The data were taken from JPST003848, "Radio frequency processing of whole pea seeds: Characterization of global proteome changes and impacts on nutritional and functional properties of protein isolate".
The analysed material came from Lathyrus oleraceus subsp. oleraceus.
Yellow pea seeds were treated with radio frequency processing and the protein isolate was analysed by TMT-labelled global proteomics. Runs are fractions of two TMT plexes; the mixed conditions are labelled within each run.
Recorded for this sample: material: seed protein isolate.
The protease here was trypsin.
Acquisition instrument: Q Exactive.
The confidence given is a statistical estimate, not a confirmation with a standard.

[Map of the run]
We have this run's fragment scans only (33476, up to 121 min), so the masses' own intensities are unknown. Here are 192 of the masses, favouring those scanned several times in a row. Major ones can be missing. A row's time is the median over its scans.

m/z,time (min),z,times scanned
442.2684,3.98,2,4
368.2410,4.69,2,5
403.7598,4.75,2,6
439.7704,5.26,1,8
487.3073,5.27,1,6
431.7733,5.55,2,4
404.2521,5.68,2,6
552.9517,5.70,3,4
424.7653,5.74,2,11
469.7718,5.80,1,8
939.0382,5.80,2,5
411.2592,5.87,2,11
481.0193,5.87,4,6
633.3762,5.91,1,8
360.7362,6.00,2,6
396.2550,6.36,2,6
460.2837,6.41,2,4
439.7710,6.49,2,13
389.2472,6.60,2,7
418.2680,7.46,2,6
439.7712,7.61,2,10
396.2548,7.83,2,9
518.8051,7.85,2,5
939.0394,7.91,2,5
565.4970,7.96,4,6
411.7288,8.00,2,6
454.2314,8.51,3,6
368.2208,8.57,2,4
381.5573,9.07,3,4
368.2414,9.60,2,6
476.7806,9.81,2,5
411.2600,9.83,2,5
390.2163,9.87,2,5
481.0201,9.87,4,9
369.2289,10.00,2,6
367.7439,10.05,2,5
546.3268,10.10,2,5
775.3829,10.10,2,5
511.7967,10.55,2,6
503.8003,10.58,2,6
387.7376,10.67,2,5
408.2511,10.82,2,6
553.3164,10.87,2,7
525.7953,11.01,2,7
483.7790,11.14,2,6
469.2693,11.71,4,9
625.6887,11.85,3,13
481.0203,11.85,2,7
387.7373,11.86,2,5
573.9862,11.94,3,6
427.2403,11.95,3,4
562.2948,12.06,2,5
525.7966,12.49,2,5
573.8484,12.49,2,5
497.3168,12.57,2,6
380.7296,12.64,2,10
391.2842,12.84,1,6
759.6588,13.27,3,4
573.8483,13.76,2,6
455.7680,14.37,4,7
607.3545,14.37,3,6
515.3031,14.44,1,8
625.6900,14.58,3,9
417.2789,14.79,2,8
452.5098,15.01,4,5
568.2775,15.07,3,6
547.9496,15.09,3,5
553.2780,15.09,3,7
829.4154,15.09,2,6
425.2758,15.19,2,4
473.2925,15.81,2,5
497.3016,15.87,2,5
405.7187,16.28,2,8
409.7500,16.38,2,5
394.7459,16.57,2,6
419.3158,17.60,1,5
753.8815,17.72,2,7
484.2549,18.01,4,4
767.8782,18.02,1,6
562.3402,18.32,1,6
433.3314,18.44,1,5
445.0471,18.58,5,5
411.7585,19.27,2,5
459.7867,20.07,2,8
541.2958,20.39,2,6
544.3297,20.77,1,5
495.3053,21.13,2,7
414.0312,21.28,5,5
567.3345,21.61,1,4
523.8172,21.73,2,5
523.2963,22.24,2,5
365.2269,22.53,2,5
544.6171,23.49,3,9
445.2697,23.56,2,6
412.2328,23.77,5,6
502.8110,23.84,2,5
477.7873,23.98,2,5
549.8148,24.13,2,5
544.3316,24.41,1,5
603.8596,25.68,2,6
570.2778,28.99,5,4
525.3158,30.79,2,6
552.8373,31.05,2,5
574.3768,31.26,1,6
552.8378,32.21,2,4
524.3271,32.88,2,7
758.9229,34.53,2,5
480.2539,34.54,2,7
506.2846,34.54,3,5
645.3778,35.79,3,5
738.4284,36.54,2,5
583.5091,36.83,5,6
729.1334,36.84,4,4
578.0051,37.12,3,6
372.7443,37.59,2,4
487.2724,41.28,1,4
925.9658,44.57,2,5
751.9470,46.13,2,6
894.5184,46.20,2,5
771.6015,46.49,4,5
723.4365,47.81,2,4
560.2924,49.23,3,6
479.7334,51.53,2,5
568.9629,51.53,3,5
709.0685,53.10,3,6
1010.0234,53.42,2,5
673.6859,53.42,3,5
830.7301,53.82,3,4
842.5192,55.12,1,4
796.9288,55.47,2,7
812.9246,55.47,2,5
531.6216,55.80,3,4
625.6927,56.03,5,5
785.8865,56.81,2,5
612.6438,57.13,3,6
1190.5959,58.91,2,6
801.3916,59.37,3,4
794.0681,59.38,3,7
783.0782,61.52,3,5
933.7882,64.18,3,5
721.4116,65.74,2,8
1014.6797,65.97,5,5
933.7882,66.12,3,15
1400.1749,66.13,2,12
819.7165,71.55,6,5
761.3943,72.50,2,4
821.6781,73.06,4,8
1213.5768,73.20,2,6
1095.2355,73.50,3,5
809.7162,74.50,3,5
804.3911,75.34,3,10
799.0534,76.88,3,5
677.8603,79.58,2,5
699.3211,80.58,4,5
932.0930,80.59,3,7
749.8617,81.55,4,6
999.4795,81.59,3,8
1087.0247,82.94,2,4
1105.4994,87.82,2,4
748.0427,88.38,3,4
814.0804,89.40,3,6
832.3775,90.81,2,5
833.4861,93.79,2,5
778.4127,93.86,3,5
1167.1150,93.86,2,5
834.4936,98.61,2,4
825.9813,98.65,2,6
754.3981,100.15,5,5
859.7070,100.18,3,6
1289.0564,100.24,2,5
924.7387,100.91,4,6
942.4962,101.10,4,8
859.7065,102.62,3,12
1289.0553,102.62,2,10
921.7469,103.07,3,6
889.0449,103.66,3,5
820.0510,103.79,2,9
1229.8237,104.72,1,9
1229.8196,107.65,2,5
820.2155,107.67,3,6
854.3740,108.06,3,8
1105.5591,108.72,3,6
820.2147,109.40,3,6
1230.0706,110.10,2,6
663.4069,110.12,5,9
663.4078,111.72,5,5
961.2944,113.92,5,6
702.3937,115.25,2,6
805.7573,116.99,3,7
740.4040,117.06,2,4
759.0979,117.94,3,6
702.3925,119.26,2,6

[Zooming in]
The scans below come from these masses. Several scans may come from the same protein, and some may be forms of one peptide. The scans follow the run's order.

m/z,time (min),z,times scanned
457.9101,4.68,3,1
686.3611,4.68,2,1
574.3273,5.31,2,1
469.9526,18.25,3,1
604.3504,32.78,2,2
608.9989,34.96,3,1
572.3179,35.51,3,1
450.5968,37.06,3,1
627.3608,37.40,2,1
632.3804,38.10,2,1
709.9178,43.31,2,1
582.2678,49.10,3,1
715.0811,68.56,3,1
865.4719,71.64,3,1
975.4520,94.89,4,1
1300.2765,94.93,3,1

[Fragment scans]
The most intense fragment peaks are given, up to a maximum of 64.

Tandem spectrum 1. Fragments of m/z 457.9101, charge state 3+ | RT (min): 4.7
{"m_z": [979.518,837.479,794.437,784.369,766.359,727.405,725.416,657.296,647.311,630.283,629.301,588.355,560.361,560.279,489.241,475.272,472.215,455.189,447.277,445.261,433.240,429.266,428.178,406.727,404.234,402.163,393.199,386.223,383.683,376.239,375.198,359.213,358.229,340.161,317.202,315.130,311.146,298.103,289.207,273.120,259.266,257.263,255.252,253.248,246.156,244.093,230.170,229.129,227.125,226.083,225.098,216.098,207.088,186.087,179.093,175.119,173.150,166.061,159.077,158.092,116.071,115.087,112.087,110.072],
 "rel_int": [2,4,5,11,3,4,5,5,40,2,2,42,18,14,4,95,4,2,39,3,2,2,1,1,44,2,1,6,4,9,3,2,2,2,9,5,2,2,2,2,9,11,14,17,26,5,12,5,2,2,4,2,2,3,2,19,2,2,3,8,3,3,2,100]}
Sequences that fit:
1. (tmt)-SSAIHSANEAR | 99%
Source protein: Uncharacterized protein (KIW84_074098, A0A9D4VSV0)
Fragment annotation: 110.072: imm(H); 112.087: imm(R-NH3); 158.092: y1-NH3; 159.077: internal SA; 175.119: y1; 186.087: internal AN; 207.088: internal HS-H2O; 216.098: internal NE-CO; 225.098: internal HS; 226.083: internal NE-H2O; 229.129: y2-NH3; 230.170: intact tag; 244.093: internal NE; 246.156: y2; 273.120: internal SAN; 289.207: a1; 315.130: internal ANE; 317.202: b1; 375.198: y3; 376.239: a2; 383.683: y7-H2O(2+); 386.223: b2-H2O; 402.163: internal SANE; 404.234: b2; 406.727: b6(2+); 433.240: b7-H2O(2+); 447.277: a3; 472.215: y4-NH3; 475.272: b3; 489.241: y4; 560.279: y5; 560.361: a4; 588.355: b4; 629.301: y6-H2O; 630.283: y6-NH3; 647.311: y6; 725.416: b5; 766.359: y7-H2O; 784.369: y7; 794.437: b6-H2O; 979.518: b8-H2O

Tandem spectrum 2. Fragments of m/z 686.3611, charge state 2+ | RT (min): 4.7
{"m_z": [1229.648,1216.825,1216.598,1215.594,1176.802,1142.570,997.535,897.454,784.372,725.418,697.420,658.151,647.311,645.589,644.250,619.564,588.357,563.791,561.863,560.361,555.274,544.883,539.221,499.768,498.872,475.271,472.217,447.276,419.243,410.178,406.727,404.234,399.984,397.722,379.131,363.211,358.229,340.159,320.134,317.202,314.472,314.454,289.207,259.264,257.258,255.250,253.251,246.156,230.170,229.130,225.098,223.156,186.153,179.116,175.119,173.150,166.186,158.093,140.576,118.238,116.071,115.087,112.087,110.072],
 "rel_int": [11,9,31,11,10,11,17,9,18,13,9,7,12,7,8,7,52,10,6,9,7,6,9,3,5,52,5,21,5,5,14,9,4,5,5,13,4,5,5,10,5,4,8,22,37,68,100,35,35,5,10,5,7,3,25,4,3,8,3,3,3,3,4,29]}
The same neutral mass as scan 1, in a different charge state and at about the same time. Recurring here: scan 1's b3, b4, b5, b6(2+), y1, y2, y6 and y7.
Sequences that fit:
1. (tmt)-SSAIHSANEAR | 99%
Source protein: Uncharacterized protein (KIW84_074098, A0A9D4VSV0)
Fragment annotation: 110.072: imm(H); 112.087: imm(R-NH3); 158.093: y1-NH3; 175.119: y1; 225.098: internal HS; 229.130: y2-NH3; 230.170: intact tag; 246.156: y2; 289.207: a1; 317.202: b1; 363.211: b5(2+); 397.722: b6-H2O(2+); 404.234: b2; 406.727: b6(2+); 410.178: internal HSAN; 447.276: a3; 472.217: y4-NH3; 475.271: b3; 555.274: b9-NH3(2+); 560.361: a4; 563.791: b9(2+); 588.357: b4; 647.311: y6; 697.420: a5; 725.418: b5; 784.372: y7; 897.454: y8; 997.535: b8

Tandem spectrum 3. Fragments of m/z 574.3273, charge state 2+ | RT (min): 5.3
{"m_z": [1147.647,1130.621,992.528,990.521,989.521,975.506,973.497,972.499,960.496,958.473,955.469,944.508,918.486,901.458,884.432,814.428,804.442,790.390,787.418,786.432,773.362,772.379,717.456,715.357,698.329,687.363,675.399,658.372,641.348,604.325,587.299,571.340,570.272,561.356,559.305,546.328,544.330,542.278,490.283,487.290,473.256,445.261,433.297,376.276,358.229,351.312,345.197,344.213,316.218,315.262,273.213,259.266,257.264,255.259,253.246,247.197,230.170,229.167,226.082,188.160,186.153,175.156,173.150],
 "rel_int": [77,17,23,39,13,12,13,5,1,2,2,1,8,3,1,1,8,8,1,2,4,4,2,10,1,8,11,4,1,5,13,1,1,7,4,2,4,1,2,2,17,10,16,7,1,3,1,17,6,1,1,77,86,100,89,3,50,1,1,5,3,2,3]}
Sequences that fit:
1. (tmt)-NGNAEGK(tmt) | 25%
2. none of these | 75%
Fragment annotation: 230.170: intact tag; 316.218: a1; 344.213: b1; 376.276: y1; 433.297: y2; 544.330: y3-H2O; 687.363: a5; 698.329: b5-NH3; 715.357: b5; 772.379: b6; 786.432: y6-H2O; 787.418: y6-NH3; 804.442: y6; 1147.647: precursor

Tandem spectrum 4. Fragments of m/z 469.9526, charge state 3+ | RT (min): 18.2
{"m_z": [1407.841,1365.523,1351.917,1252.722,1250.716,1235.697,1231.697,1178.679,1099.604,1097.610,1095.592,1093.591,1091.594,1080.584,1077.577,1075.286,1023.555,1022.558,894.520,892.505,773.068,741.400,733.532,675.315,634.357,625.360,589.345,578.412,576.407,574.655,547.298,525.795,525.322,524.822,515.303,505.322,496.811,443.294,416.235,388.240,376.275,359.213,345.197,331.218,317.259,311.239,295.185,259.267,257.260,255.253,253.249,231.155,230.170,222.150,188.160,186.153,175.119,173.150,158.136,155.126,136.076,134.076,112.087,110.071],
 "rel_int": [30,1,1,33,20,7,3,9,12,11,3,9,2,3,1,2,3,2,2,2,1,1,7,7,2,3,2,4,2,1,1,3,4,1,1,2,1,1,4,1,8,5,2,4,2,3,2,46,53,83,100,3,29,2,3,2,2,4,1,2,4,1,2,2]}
Sequences that fit:
1. (tmt)-EGGSDK(tmt)K(tmt) | 40%
2. none of these | 60%
Source protein: Histone H2B (KIW84_032849, A0A9D5AZ80), if the peptide is right
Fragment annotation: 230.170: intact tag; 331.218: a1; 359.213: b1; 376.275: y1; 388.240: a2; 416.235: b2; 496.811: y5(2+); 525.322: y6(2+); 675.315: b5; 733.532: y2; 1407.841: precursor

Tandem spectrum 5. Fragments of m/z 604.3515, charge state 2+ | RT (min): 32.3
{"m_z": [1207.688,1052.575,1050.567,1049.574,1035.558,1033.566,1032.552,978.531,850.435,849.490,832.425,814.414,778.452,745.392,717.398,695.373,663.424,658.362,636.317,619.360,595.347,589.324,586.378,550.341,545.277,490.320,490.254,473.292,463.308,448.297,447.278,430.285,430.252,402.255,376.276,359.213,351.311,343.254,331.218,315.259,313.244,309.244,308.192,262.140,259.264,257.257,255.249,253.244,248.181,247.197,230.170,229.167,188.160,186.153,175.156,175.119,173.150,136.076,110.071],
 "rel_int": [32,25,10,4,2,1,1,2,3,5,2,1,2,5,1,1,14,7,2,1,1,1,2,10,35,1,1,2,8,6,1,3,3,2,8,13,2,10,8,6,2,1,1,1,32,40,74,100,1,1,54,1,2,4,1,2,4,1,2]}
Sequences that fit:
1. (tmt)-EADLSSK(tmt) | 99%
Source protein: Uncharacterized protein (KIW84_074098, A0A9D4VSV0)
Fragment annotation: 230.170: intact tag; 331.218: a1; 359.213: b1; 376.276: y1; 402.255: a2; 430.252: b2; 463.308: y2; 545.277: b3; 550.341: y3; 595.347: precursor-H2O(2+); 658.362: b4; 663.424: y4; 717.398: a5; 745.392: b5; 778.452: y5; 814.414: b6-H2O; 832.425: b6; 849.490: y6; 1207.688: precursor

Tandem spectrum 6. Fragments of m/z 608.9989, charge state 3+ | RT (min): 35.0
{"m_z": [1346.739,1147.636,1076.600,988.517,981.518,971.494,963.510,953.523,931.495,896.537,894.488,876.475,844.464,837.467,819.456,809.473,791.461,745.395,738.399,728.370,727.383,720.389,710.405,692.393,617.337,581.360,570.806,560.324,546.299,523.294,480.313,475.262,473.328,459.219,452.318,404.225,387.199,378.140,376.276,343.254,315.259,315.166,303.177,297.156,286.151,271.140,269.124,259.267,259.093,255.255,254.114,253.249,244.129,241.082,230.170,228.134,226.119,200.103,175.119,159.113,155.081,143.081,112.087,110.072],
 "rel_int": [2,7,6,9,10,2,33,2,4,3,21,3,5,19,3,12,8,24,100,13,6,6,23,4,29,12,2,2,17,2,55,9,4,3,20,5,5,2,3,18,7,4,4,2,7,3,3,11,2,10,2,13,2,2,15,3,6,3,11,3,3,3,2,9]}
Sequences that fit:
1. (tmt)-LHEEVGSVQAAATQR | 99%
Source protein: Uncharacterized protein (KIW84_074098, A0A9D4VSV0)
Fragment annotation: 110.072: imm(H); 112.087: imm(R-NH3); 143.081: internal AA; 175.119: y1; 200.103: internal QA; 226.119: internal VGS-H2O; 228.134: internal VQ; 230.170: intact tag; 241.082: internal EE-H2O; 244.129: internal VGS; 259.093: internal EE; 271.140: internal QAA; 286.151: y2-NH3; 297.156: internal SVQ-H2O; 303.177: y2; 315.166: internal SVQ; 315.259: a1; 343.254: b1; 387.199: y3-NH3; 404.225: y3; 452.318: a2; 475.262: y4; 480.313: b2; 546.299: y5; 581.360: a3; 617.337: y6; 710.405: a4; 720.389: b4-H2O; 727.383: y7-H2O; 728.370: y7-NH3; 738.399: b4; 745.395: y7; 809.473: a5; 819.456: b5-H2O; 837.467: b5; 844.464: y8; 876.475: b6-H2O; 894.488: b6; 931.495: y9; 953.523: a7; 963.510: b7-H2O; 971.494: y10-NH3; 981.518: b7; 988.517: y10

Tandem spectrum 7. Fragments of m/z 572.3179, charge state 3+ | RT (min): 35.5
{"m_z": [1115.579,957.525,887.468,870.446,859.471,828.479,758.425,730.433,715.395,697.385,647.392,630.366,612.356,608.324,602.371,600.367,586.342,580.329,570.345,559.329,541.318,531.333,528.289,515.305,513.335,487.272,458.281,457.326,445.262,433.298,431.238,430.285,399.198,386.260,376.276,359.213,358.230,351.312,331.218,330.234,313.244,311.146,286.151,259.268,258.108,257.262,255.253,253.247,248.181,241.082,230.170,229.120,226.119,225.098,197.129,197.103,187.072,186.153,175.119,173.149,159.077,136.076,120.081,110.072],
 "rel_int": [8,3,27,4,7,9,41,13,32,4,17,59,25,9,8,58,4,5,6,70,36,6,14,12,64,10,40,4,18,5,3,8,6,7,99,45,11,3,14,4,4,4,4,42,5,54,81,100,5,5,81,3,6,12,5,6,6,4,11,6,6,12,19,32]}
Sequences that fit:
1. (tmt)-EVTAQELDSHK(tmt) | 99%
Source protein: Uncharacterized protein (KIW84_074098, A0A9D4VSV0)
Fragment annotation: 110.072: imm(H); 197.103: internal SH-CO; 225.098: internal SH; 229.120: internal LD; 230.170: intact tag; 258.108: internal QE; 331.218: a1; 359.213: b1; 376.276: y1; 430.285: a2; 458.281: b2; 513.335: y2; 531.333: a3; 541.318: b3-H2O; 559.329: b3; 600.367: y3; 602.371: a4; 612.356: b4-H2O; 630.366: b4; 697.385: y4-H2O; 715.395: y4; 730.433: a5; 758.425: b5; 828.479: y5; 859.471: a6; 870.446: b6-NH3; 887.468: b6; 957.525: y6; 1115.579: b8

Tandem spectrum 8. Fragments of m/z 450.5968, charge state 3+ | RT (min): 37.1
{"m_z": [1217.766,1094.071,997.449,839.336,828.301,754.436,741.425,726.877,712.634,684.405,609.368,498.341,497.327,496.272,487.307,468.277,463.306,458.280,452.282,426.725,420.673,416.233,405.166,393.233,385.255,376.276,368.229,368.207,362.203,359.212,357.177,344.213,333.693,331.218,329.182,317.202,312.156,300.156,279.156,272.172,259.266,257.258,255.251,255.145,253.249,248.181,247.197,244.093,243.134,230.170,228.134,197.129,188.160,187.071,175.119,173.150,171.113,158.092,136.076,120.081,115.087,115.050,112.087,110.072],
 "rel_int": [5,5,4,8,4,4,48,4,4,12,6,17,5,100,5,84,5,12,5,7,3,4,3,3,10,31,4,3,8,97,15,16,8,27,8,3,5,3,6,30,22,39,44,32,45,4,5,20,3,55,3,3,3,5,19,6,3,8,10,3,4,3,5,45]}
Sequences that fit:
1. (tmt)-EHLGGEIIPR | 99%
Source protein: DNA damage-binding protein 1 (KIW84_071575, A0A9D4VKK3)
Fragment annotation: 110.072: imm(H); 112.087: imm(R-NH3); 115.050: internal GG; 158.092: y1-NH3; 171.113: internal LG; 175.119: y1; 187.071: internal GE; 228.134: internal LGG; 230.170: intact tag; 243.134: internal EI; 244.093: internal GGE; 255.145: y2-NH3; 272.172: y2; 300.156: internal GEI; 331.218: a1; 333.693: b4(2+); 357.177: internal LGGE; 359.212: b1; 362.203: b5(2+); 368.229: y3-NH3; 385.255: y3; 426.725: b6(2+); 468.277: a2; 496.272: b2; 498.341: y4; 684.405: y6; 741.425: y7

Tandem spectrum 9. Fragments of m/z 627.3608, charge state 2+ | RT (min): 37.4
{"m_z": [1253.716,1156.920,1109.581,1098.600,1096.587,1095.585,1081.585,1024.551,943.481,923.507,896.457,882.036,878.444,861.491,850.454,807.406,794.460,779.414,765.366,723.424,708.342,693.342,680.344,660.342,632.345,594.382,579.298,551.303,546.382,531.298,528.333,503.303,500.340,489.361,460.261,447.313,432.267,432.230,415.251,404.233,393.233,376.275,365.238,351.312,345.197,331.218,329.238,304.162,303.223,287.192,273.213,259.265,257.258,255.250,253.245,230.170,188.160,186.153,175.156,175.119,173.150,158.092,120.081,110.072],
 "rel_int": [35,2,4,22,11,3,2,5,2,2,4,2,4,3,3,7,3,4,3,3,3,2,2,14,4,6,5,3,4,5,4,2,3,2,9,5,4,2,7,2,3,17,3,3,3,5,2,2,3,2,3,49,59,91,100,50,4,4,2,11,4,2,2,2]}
Sequences that fit:
1. (tmt)-TEAEFAK(tmt) | 90%
Source protein: soluble epoxide hydrolase (KIW84_030575, A0A9D4XSR8)
Fragment annotation: 120.081: imm(F); 230.170: intact tag; 303.223: a1; 331.218: b1; 376.275: y1; 432.267: a2; 447.313: y2; 460.261: b2; 503.303: a3; 531.298: b3; 594.382: y3; 632.345: a4; 660.342: b4; 723.424: y4; 779.414: a5; 794.460: y5; 807.406: b5; 850.454: a6; 878.444: b6; 923.507: y6; 1253.716: precursor

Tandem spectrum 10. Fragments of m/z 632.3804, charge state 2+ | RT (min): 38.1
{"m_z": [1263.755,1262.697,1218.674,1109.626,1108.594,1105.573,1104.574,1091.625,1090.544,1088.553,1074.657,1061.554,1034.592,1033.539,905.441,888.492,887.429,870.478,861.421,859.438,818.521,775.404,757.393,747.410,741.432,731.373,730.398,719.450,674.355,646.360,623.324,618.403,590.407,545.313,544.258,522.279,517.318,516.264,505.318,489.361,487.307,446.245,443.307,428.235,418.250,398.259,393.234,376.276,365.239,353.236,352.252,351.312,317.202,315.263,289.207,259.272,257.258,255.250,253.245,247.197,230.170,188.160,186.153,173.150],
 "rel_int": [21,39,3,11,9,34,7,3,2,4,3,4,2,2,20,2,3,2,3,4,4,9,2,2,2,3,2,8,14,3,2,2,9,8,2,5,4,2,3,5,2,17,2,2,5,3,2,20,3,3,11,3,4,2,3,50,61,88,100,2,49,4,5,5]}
Sequences that fit:
1. (tmt)-SEVETLK(tmt) | 99%
Source protein: Uncharacterized protein (KIW84_074098, A0A9D4VSV0)
Fragment annotation: 230.170: intact tag; 289.207: a1; 317.202: b1; 376.276: y1; 418.250: a2; 428.235: b2-H2O; 446.245: b2; 489.361: y2; 517.318: a3; 545.313: b3; 590.407: y3; 646.360: a4; 674.355: b4; 719.450: y4; 747.410: a5; 757.393: b5-H2O; 775.404: b5; 818.521: y5; 870.478: b6-H2O; 888.492: b6; 1263.755: precursor

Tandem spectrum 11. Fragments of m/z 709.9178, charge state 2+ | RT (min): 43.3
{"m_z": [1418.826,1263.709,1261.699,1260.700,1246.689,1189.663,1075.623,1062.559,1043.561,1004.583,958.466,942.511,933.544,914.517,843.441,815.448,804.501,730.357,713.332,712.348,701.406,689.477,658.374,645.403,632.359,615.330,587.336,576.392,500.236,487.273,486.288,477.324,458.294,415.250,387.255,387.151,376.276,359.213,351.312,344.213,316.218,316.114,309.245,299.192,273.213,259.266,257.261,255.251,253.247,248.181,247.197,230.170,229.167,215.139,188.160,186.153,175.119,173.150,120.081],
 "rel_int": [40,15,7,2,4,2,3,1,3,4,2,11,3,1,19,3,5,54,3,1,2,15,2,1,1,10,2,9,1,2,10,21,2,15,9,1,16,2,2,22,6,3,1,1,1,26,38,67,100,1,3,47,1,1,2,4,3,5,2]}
Sequences that fit:
1. (tmt)-NAAEDLVTK(tmt) | 99%
Source protein: Uncharacterized protein (KIW84_074098, A0A9D4VSV0)
Fragment annotation: 230.170: intact tag; 316.114: internal AED; 316.218: a1; 344.213: b1; 376.276: y1; 387.151: internal AAED; 387.255: a2; 415.250: b2; 458.294: a3; 477.324: y2; 486.288: b3; 576.392: y3; 587.336: a4; 615.330: b4; 689.477: y4; 701.406: precursor-NH3(2+); 712.348: b5-H2O; 713.332: b5-NH3; 730.357: b5; 804.501: y5; 815.448: a6; 843.441: b6; 914.517: a7; 933.544: y6; 942.511: b7; 1004.583: y7; 1043.561: b8; 1075.623: y8; 1418.826: precursor

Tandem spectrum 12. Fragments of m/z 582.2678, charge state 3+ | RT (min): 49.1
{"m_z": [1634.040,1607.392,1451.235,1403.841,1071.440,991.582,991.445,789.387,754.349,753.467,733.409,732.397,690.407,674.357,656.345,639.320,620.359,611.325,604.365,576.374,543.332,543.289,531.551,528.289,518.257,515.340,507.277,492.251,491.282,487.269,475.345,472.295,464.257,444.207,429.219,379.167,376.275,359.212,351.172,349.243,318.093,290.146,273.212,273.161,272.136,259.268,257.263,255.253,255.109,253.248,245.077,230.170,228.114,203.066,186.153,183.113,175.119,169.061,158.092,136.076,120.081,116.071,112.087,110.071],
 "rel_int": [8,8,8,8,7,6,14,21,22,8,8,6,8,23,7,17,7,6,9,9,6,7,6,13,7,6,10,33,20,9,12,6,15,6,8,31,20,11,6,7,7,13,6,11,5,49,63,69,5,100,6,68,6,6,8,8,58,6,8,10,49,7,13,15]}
Sequences that fit:
1. [+229.1629]-C[+45.9877]LFDSDDEVRDR | 90%
Source protein: Coatomer subunit gamma (KIW84_074296, A0A9D4ZWN5)
Fragment annotation: 112.087: imm(R-NH3); 120.081: imm(F); 158.092: y1-NH3; 175.119: y1; 230.170: intact tag; 272.136: y2-H2O; 273.161: y4(2+); 290.146: y2; 318.093: internal DSD; 351.172: a1; 379.167: b1; 429.219: y3-NH3; 464.257: a2; 492.251: b2; 528.289: y4-NH3; 611.325: a3; 639.320: b3; 656.345: y5-H2O; 674.357: y5; 754.349: b4; 789.387: y6; 991.445: y8; 1071.440: b7

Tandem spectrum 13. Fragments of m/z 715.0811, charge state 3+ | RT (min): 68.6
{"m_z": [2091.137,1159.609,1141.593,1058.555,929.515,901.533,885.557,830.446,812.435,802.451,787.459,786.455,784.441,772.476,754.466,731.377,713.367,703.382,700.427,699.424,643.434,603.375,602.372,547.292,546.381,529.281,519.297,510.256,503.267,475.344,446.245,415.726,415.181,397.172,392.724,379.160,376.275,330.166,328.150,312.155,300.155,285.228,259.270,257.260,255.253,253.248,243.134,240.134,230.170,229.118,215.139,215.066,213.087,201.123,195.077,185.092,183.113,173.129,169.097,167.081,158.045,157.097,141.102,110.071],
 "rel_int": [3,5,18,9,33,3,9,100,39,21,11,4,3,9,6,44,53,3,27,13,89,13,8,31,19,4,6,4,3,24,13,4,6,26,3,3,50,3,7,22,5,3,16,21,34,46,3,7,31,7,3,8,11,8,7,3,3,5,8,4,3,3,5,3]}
Sequences that fit:
1. (tmt)-SETPSVVETVLEPAVK(tmt) | 99%
Source protein: AAA+ ATPase domain-containing protein (KIW84_070795, A0A9D4VH48)
Fragment annotation: 141.102: internal PA-CO; 157.097: internal PS-CO; 167.081: internal PS-H2O; 169.097: internal PA; 173.129: internal TV-CO; 183.113: internal TV-H2O; 185.092: internal PS; 201.123: internal TV; 215.139: internal LE-CO; 229.118: internal VE; 230.170: intact tag; 243.134: internal LE; 312.155: internal VET-H2O; 328.150: internal ETP; 330.166: internal VET; 376.275: y1; 415.181: internal ETPS; 446.245: b2; 475.344: y2; 519.297: a3; 529.281: b3-H2O; 546.381: y3; 547.292: b3; 643.434: y4; 703.382: a5; 713.367: b5-H2O; 731.377: b5; 754.466: y5-H2O; 772.476: y5; 802.451: a6; 812.435: b6-H2O; 830.446: b6; 885.557: y6; 929.515: b7; 1058.555: b8; 1141.593: b9-H2O; 1159.609: b9

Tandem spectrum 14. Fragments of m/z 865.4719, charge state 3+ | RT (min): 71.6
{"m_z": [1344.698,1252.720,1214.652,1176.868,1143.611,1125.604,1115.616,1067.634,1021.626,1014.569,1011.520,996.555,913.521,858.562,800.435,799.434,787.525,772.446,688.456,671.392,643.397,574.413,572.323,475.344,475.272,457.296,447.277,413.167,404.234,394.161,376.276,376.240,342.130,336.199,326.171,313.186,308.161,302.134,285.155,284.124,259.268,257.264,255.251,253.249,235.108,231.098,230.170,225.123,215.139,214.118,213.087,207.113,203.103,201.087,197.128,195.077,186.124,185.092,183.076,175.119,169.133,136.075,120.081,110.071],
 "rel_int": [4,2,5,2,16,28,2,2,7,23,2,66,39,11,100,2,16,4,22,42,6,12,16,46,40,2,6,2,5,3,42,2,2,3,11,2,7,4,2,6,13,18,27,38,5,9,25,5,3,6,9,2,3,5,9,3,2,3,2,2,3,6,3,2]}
Sequences that fit:
1. (tmt)-SSAPVELTEAETEYAVNVVK(tmt) | 99%
Source protein: Coatomer subunit gamma (KIW84_074296, A0A9D4ZWN5)
Fragment annotation: 136.075: imm(Y); 169.133: internal PV-CO; 183.076: internal EA-H2O; 186.124: internal VN-CO; 197.128: internal PV; 201.087: internal EA; 203.103: internal TE-CO; 207.113: internal YA-CO; 213.087: internal TE-H2O; 214.118: internal VN; 215.139: internal LT; 230.170: intact tag; 231.098: internal TE; 235.108: internal YA; 284.124: internal TEA-H2O; 285.155: internal AVN; 302.134: internal TEA; 308.161: internal PVE-H2O; 313.186: internal VNV; 326.171: internal PVE; 376.240: a2; 376.276: y1; 394.161: internal TEY; 404.234: b2; 447.277: a3; 475.272: b3; 475.344: y2; 572.323: b4; 574.413: y3; 643.397: a5; 671.392: b5; 688.456: y4; 772.446: a6; 787.525: y5; 800.435: b6; 858.562: y6; 913.521: b7; 996.555: b8-H2O; 1014.569: b8; 1021.626: y7; 1115.616: a9; 1125.604: b9-H2O; 1143.611: b9; 1214.652: b10

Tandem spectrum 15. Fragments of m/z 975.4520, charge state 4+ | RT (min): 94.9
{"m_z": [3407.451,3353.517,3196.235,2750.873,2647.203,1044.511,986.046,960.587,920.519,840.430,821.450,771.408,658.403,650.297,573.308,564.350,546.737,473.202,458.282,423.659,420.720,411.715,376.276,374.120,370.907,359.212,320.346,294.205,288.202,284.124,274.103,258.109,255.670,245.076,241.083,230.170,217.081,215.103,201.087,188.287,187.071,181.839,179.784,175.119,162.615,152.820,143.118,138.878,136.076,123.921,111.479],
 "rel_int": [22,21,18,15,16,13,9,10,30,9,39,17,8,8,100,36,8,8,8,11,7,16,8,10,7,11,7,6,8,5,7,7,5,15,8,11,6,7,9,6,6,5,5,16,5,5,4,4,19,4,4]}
Sequences that fit:
1. (tmt)-EVDPTSGEAEDDGVEDEYQLEDLDVVAADYILR | 90%
Source protein: Coatomer subunit gamma (KIW84_074296, A0A9D4ZWN5)
Fragment annotation: 136.076: imm(Y); 175.119: y1; 187.071: internal GE; 201.087: internal EA; 215.103: internal VD; 217.081: internal ED-CO; 230.170: intact tag; 245.076: internal ED; 258.109: internal GEA; 274.103: internal SGE; 288.202: y2; 359.212: b1; 374.120: internal EDE; 458.282: b2; 564.350: y4; 573.308: b3; 771.408: b5; 821.450: y7; 840.430: b6-H2O; 920.519: y8; 1044.511: b8

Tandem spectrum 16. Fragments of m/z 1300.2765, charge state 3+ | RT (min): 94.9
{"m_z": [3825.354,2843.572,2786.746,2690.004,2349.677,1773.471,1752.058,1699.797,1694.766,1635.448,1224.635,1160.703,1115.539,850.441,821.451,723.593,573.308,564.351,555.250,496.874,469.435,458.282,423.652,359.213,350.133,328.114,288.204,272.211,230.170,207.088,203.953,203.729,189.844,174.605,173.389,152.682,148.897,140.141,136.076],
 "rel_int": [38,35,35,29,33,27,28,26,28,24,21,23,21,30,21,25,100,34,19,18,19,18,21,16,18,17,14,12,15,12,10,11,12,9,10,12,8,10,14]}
Same neutral mass as scan 15, at another charge and at about the same time. Recurring here: scan 15's b1, b2, b3, y2, y4 and y7.
Sequences that fit:
1. (tmt)-EVDPTSGEAEDDGVEDEYQLEDLDVVAADYILR | 60%
2. none of these | 40%
Source protein: Coatomer subunit gamma (KIW84_074296, A0A9D4ZWN5), if the peptide is right
Fragment annotation: 136.076: imm(Y); 230.170: intact tag; 288.204: y2; 350.133: internal ADY; 359.213: b1; 458.282: b2; 564.351: y4; 573.308: b3; 821.451: y7; 1115.539: b9

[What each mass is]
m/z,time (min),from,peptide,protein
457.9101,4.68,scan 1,(tmt)-SSAIHSANEAR,Uncharacterized protein (A0A9D4VSV0)
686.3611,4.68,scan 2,(tmt)-SSAIHSANEAR,Uncharacterized protein (A0A9D4VSV0)
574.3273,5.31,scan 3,(tmt)-NGNAEGK(tmt) (only a guess),-
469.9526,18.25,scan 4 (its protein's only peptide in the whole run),(tmt)-EGGSDK(tmt)K(tmt) (only a guess),"Histone H2B (A0A9D5AZ80), if the peptide is right (rests on one peptide)"
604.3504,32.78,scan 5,(tmt)-EADLSSK(tmt),Uncharacterized protein (A0A9D4VSV0)
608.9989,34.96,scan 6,(tmt)-LHEEVGSVQAAATQR,Uncharacterized protein (A0A9D4VSV0)
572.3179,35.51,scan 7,(tmt)-EVTAQELDSHK(tmt),Uncharacterized protein (A0A9D4VSV0)
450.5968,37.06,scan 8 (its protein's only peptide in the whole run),(tmt)-EHLGGEIIPR,DNA damage-binding protein 1 (A0A9D4VKK3) (rests on one peptide)
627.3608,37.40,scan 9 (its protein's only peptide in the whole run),(tmt)-TEAEFAK(tmt),soluble epoxide hydrolase (A0A9D4XSR8) (rests on one peptide)
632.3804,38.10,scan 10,(tmt)-SEVETLK(tmt),Uncharacterized protein (A0A9D4VSV0)
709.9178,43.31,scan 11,(tmt)-NAAEDLVTK(tmt),Uncharacterized protein (A0A9D4VSV0)
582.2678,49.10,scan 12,[+229.1629]-C[+45.9877]LFDSDDEVRDR,Coatomer subunit gamma (A0A9D4ZWN5)
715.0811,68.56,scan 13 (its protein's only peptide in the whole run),(tmt)-SETPSVVETVLEPAVK(tmt),AAA+ ATPase domain-containing protein (A0A9D4VH48) (rests on one peptide)
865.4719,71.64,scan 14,(tmt)-SSAPVELTEAETEYAVNVVK(tmt),Coatomer subunit gamma (A0A9D4ZWN5)
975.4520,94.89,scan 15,(tmt)-EVDPTSGEAEDDGVEDEYQLEDLDVVAADYILR,Coatomer subunit gamma (A0A9D4ZWN5)
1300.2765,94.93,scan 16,(tmt)-EVDPTSGEAEDDGVEDEYQLEDLDVVAADYILR (uncertain),"Coatomer subunit gamma (A0A9D4ZWN5), if the peptide is right"

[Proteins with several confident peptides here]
- Scans 1, 2, 5, 6, 7, 10 and 11: 6 peptides of Uncharacterized protein (KIW84_074098, A0A9D4VSV0). These scans cover residues 910-920, 933-943, 1075-1083, 1139-1145 and 1172-1193 of its 1360 residues.
- Scans 12, 14 and 15: 3 peptides of Coatomer subunit gamma (KIW84_074296, A0A9D4ZWN5). These scans cover residues 521-532, 639-658 and 740-772 of its 884 residues. Scan 16 may belong here too.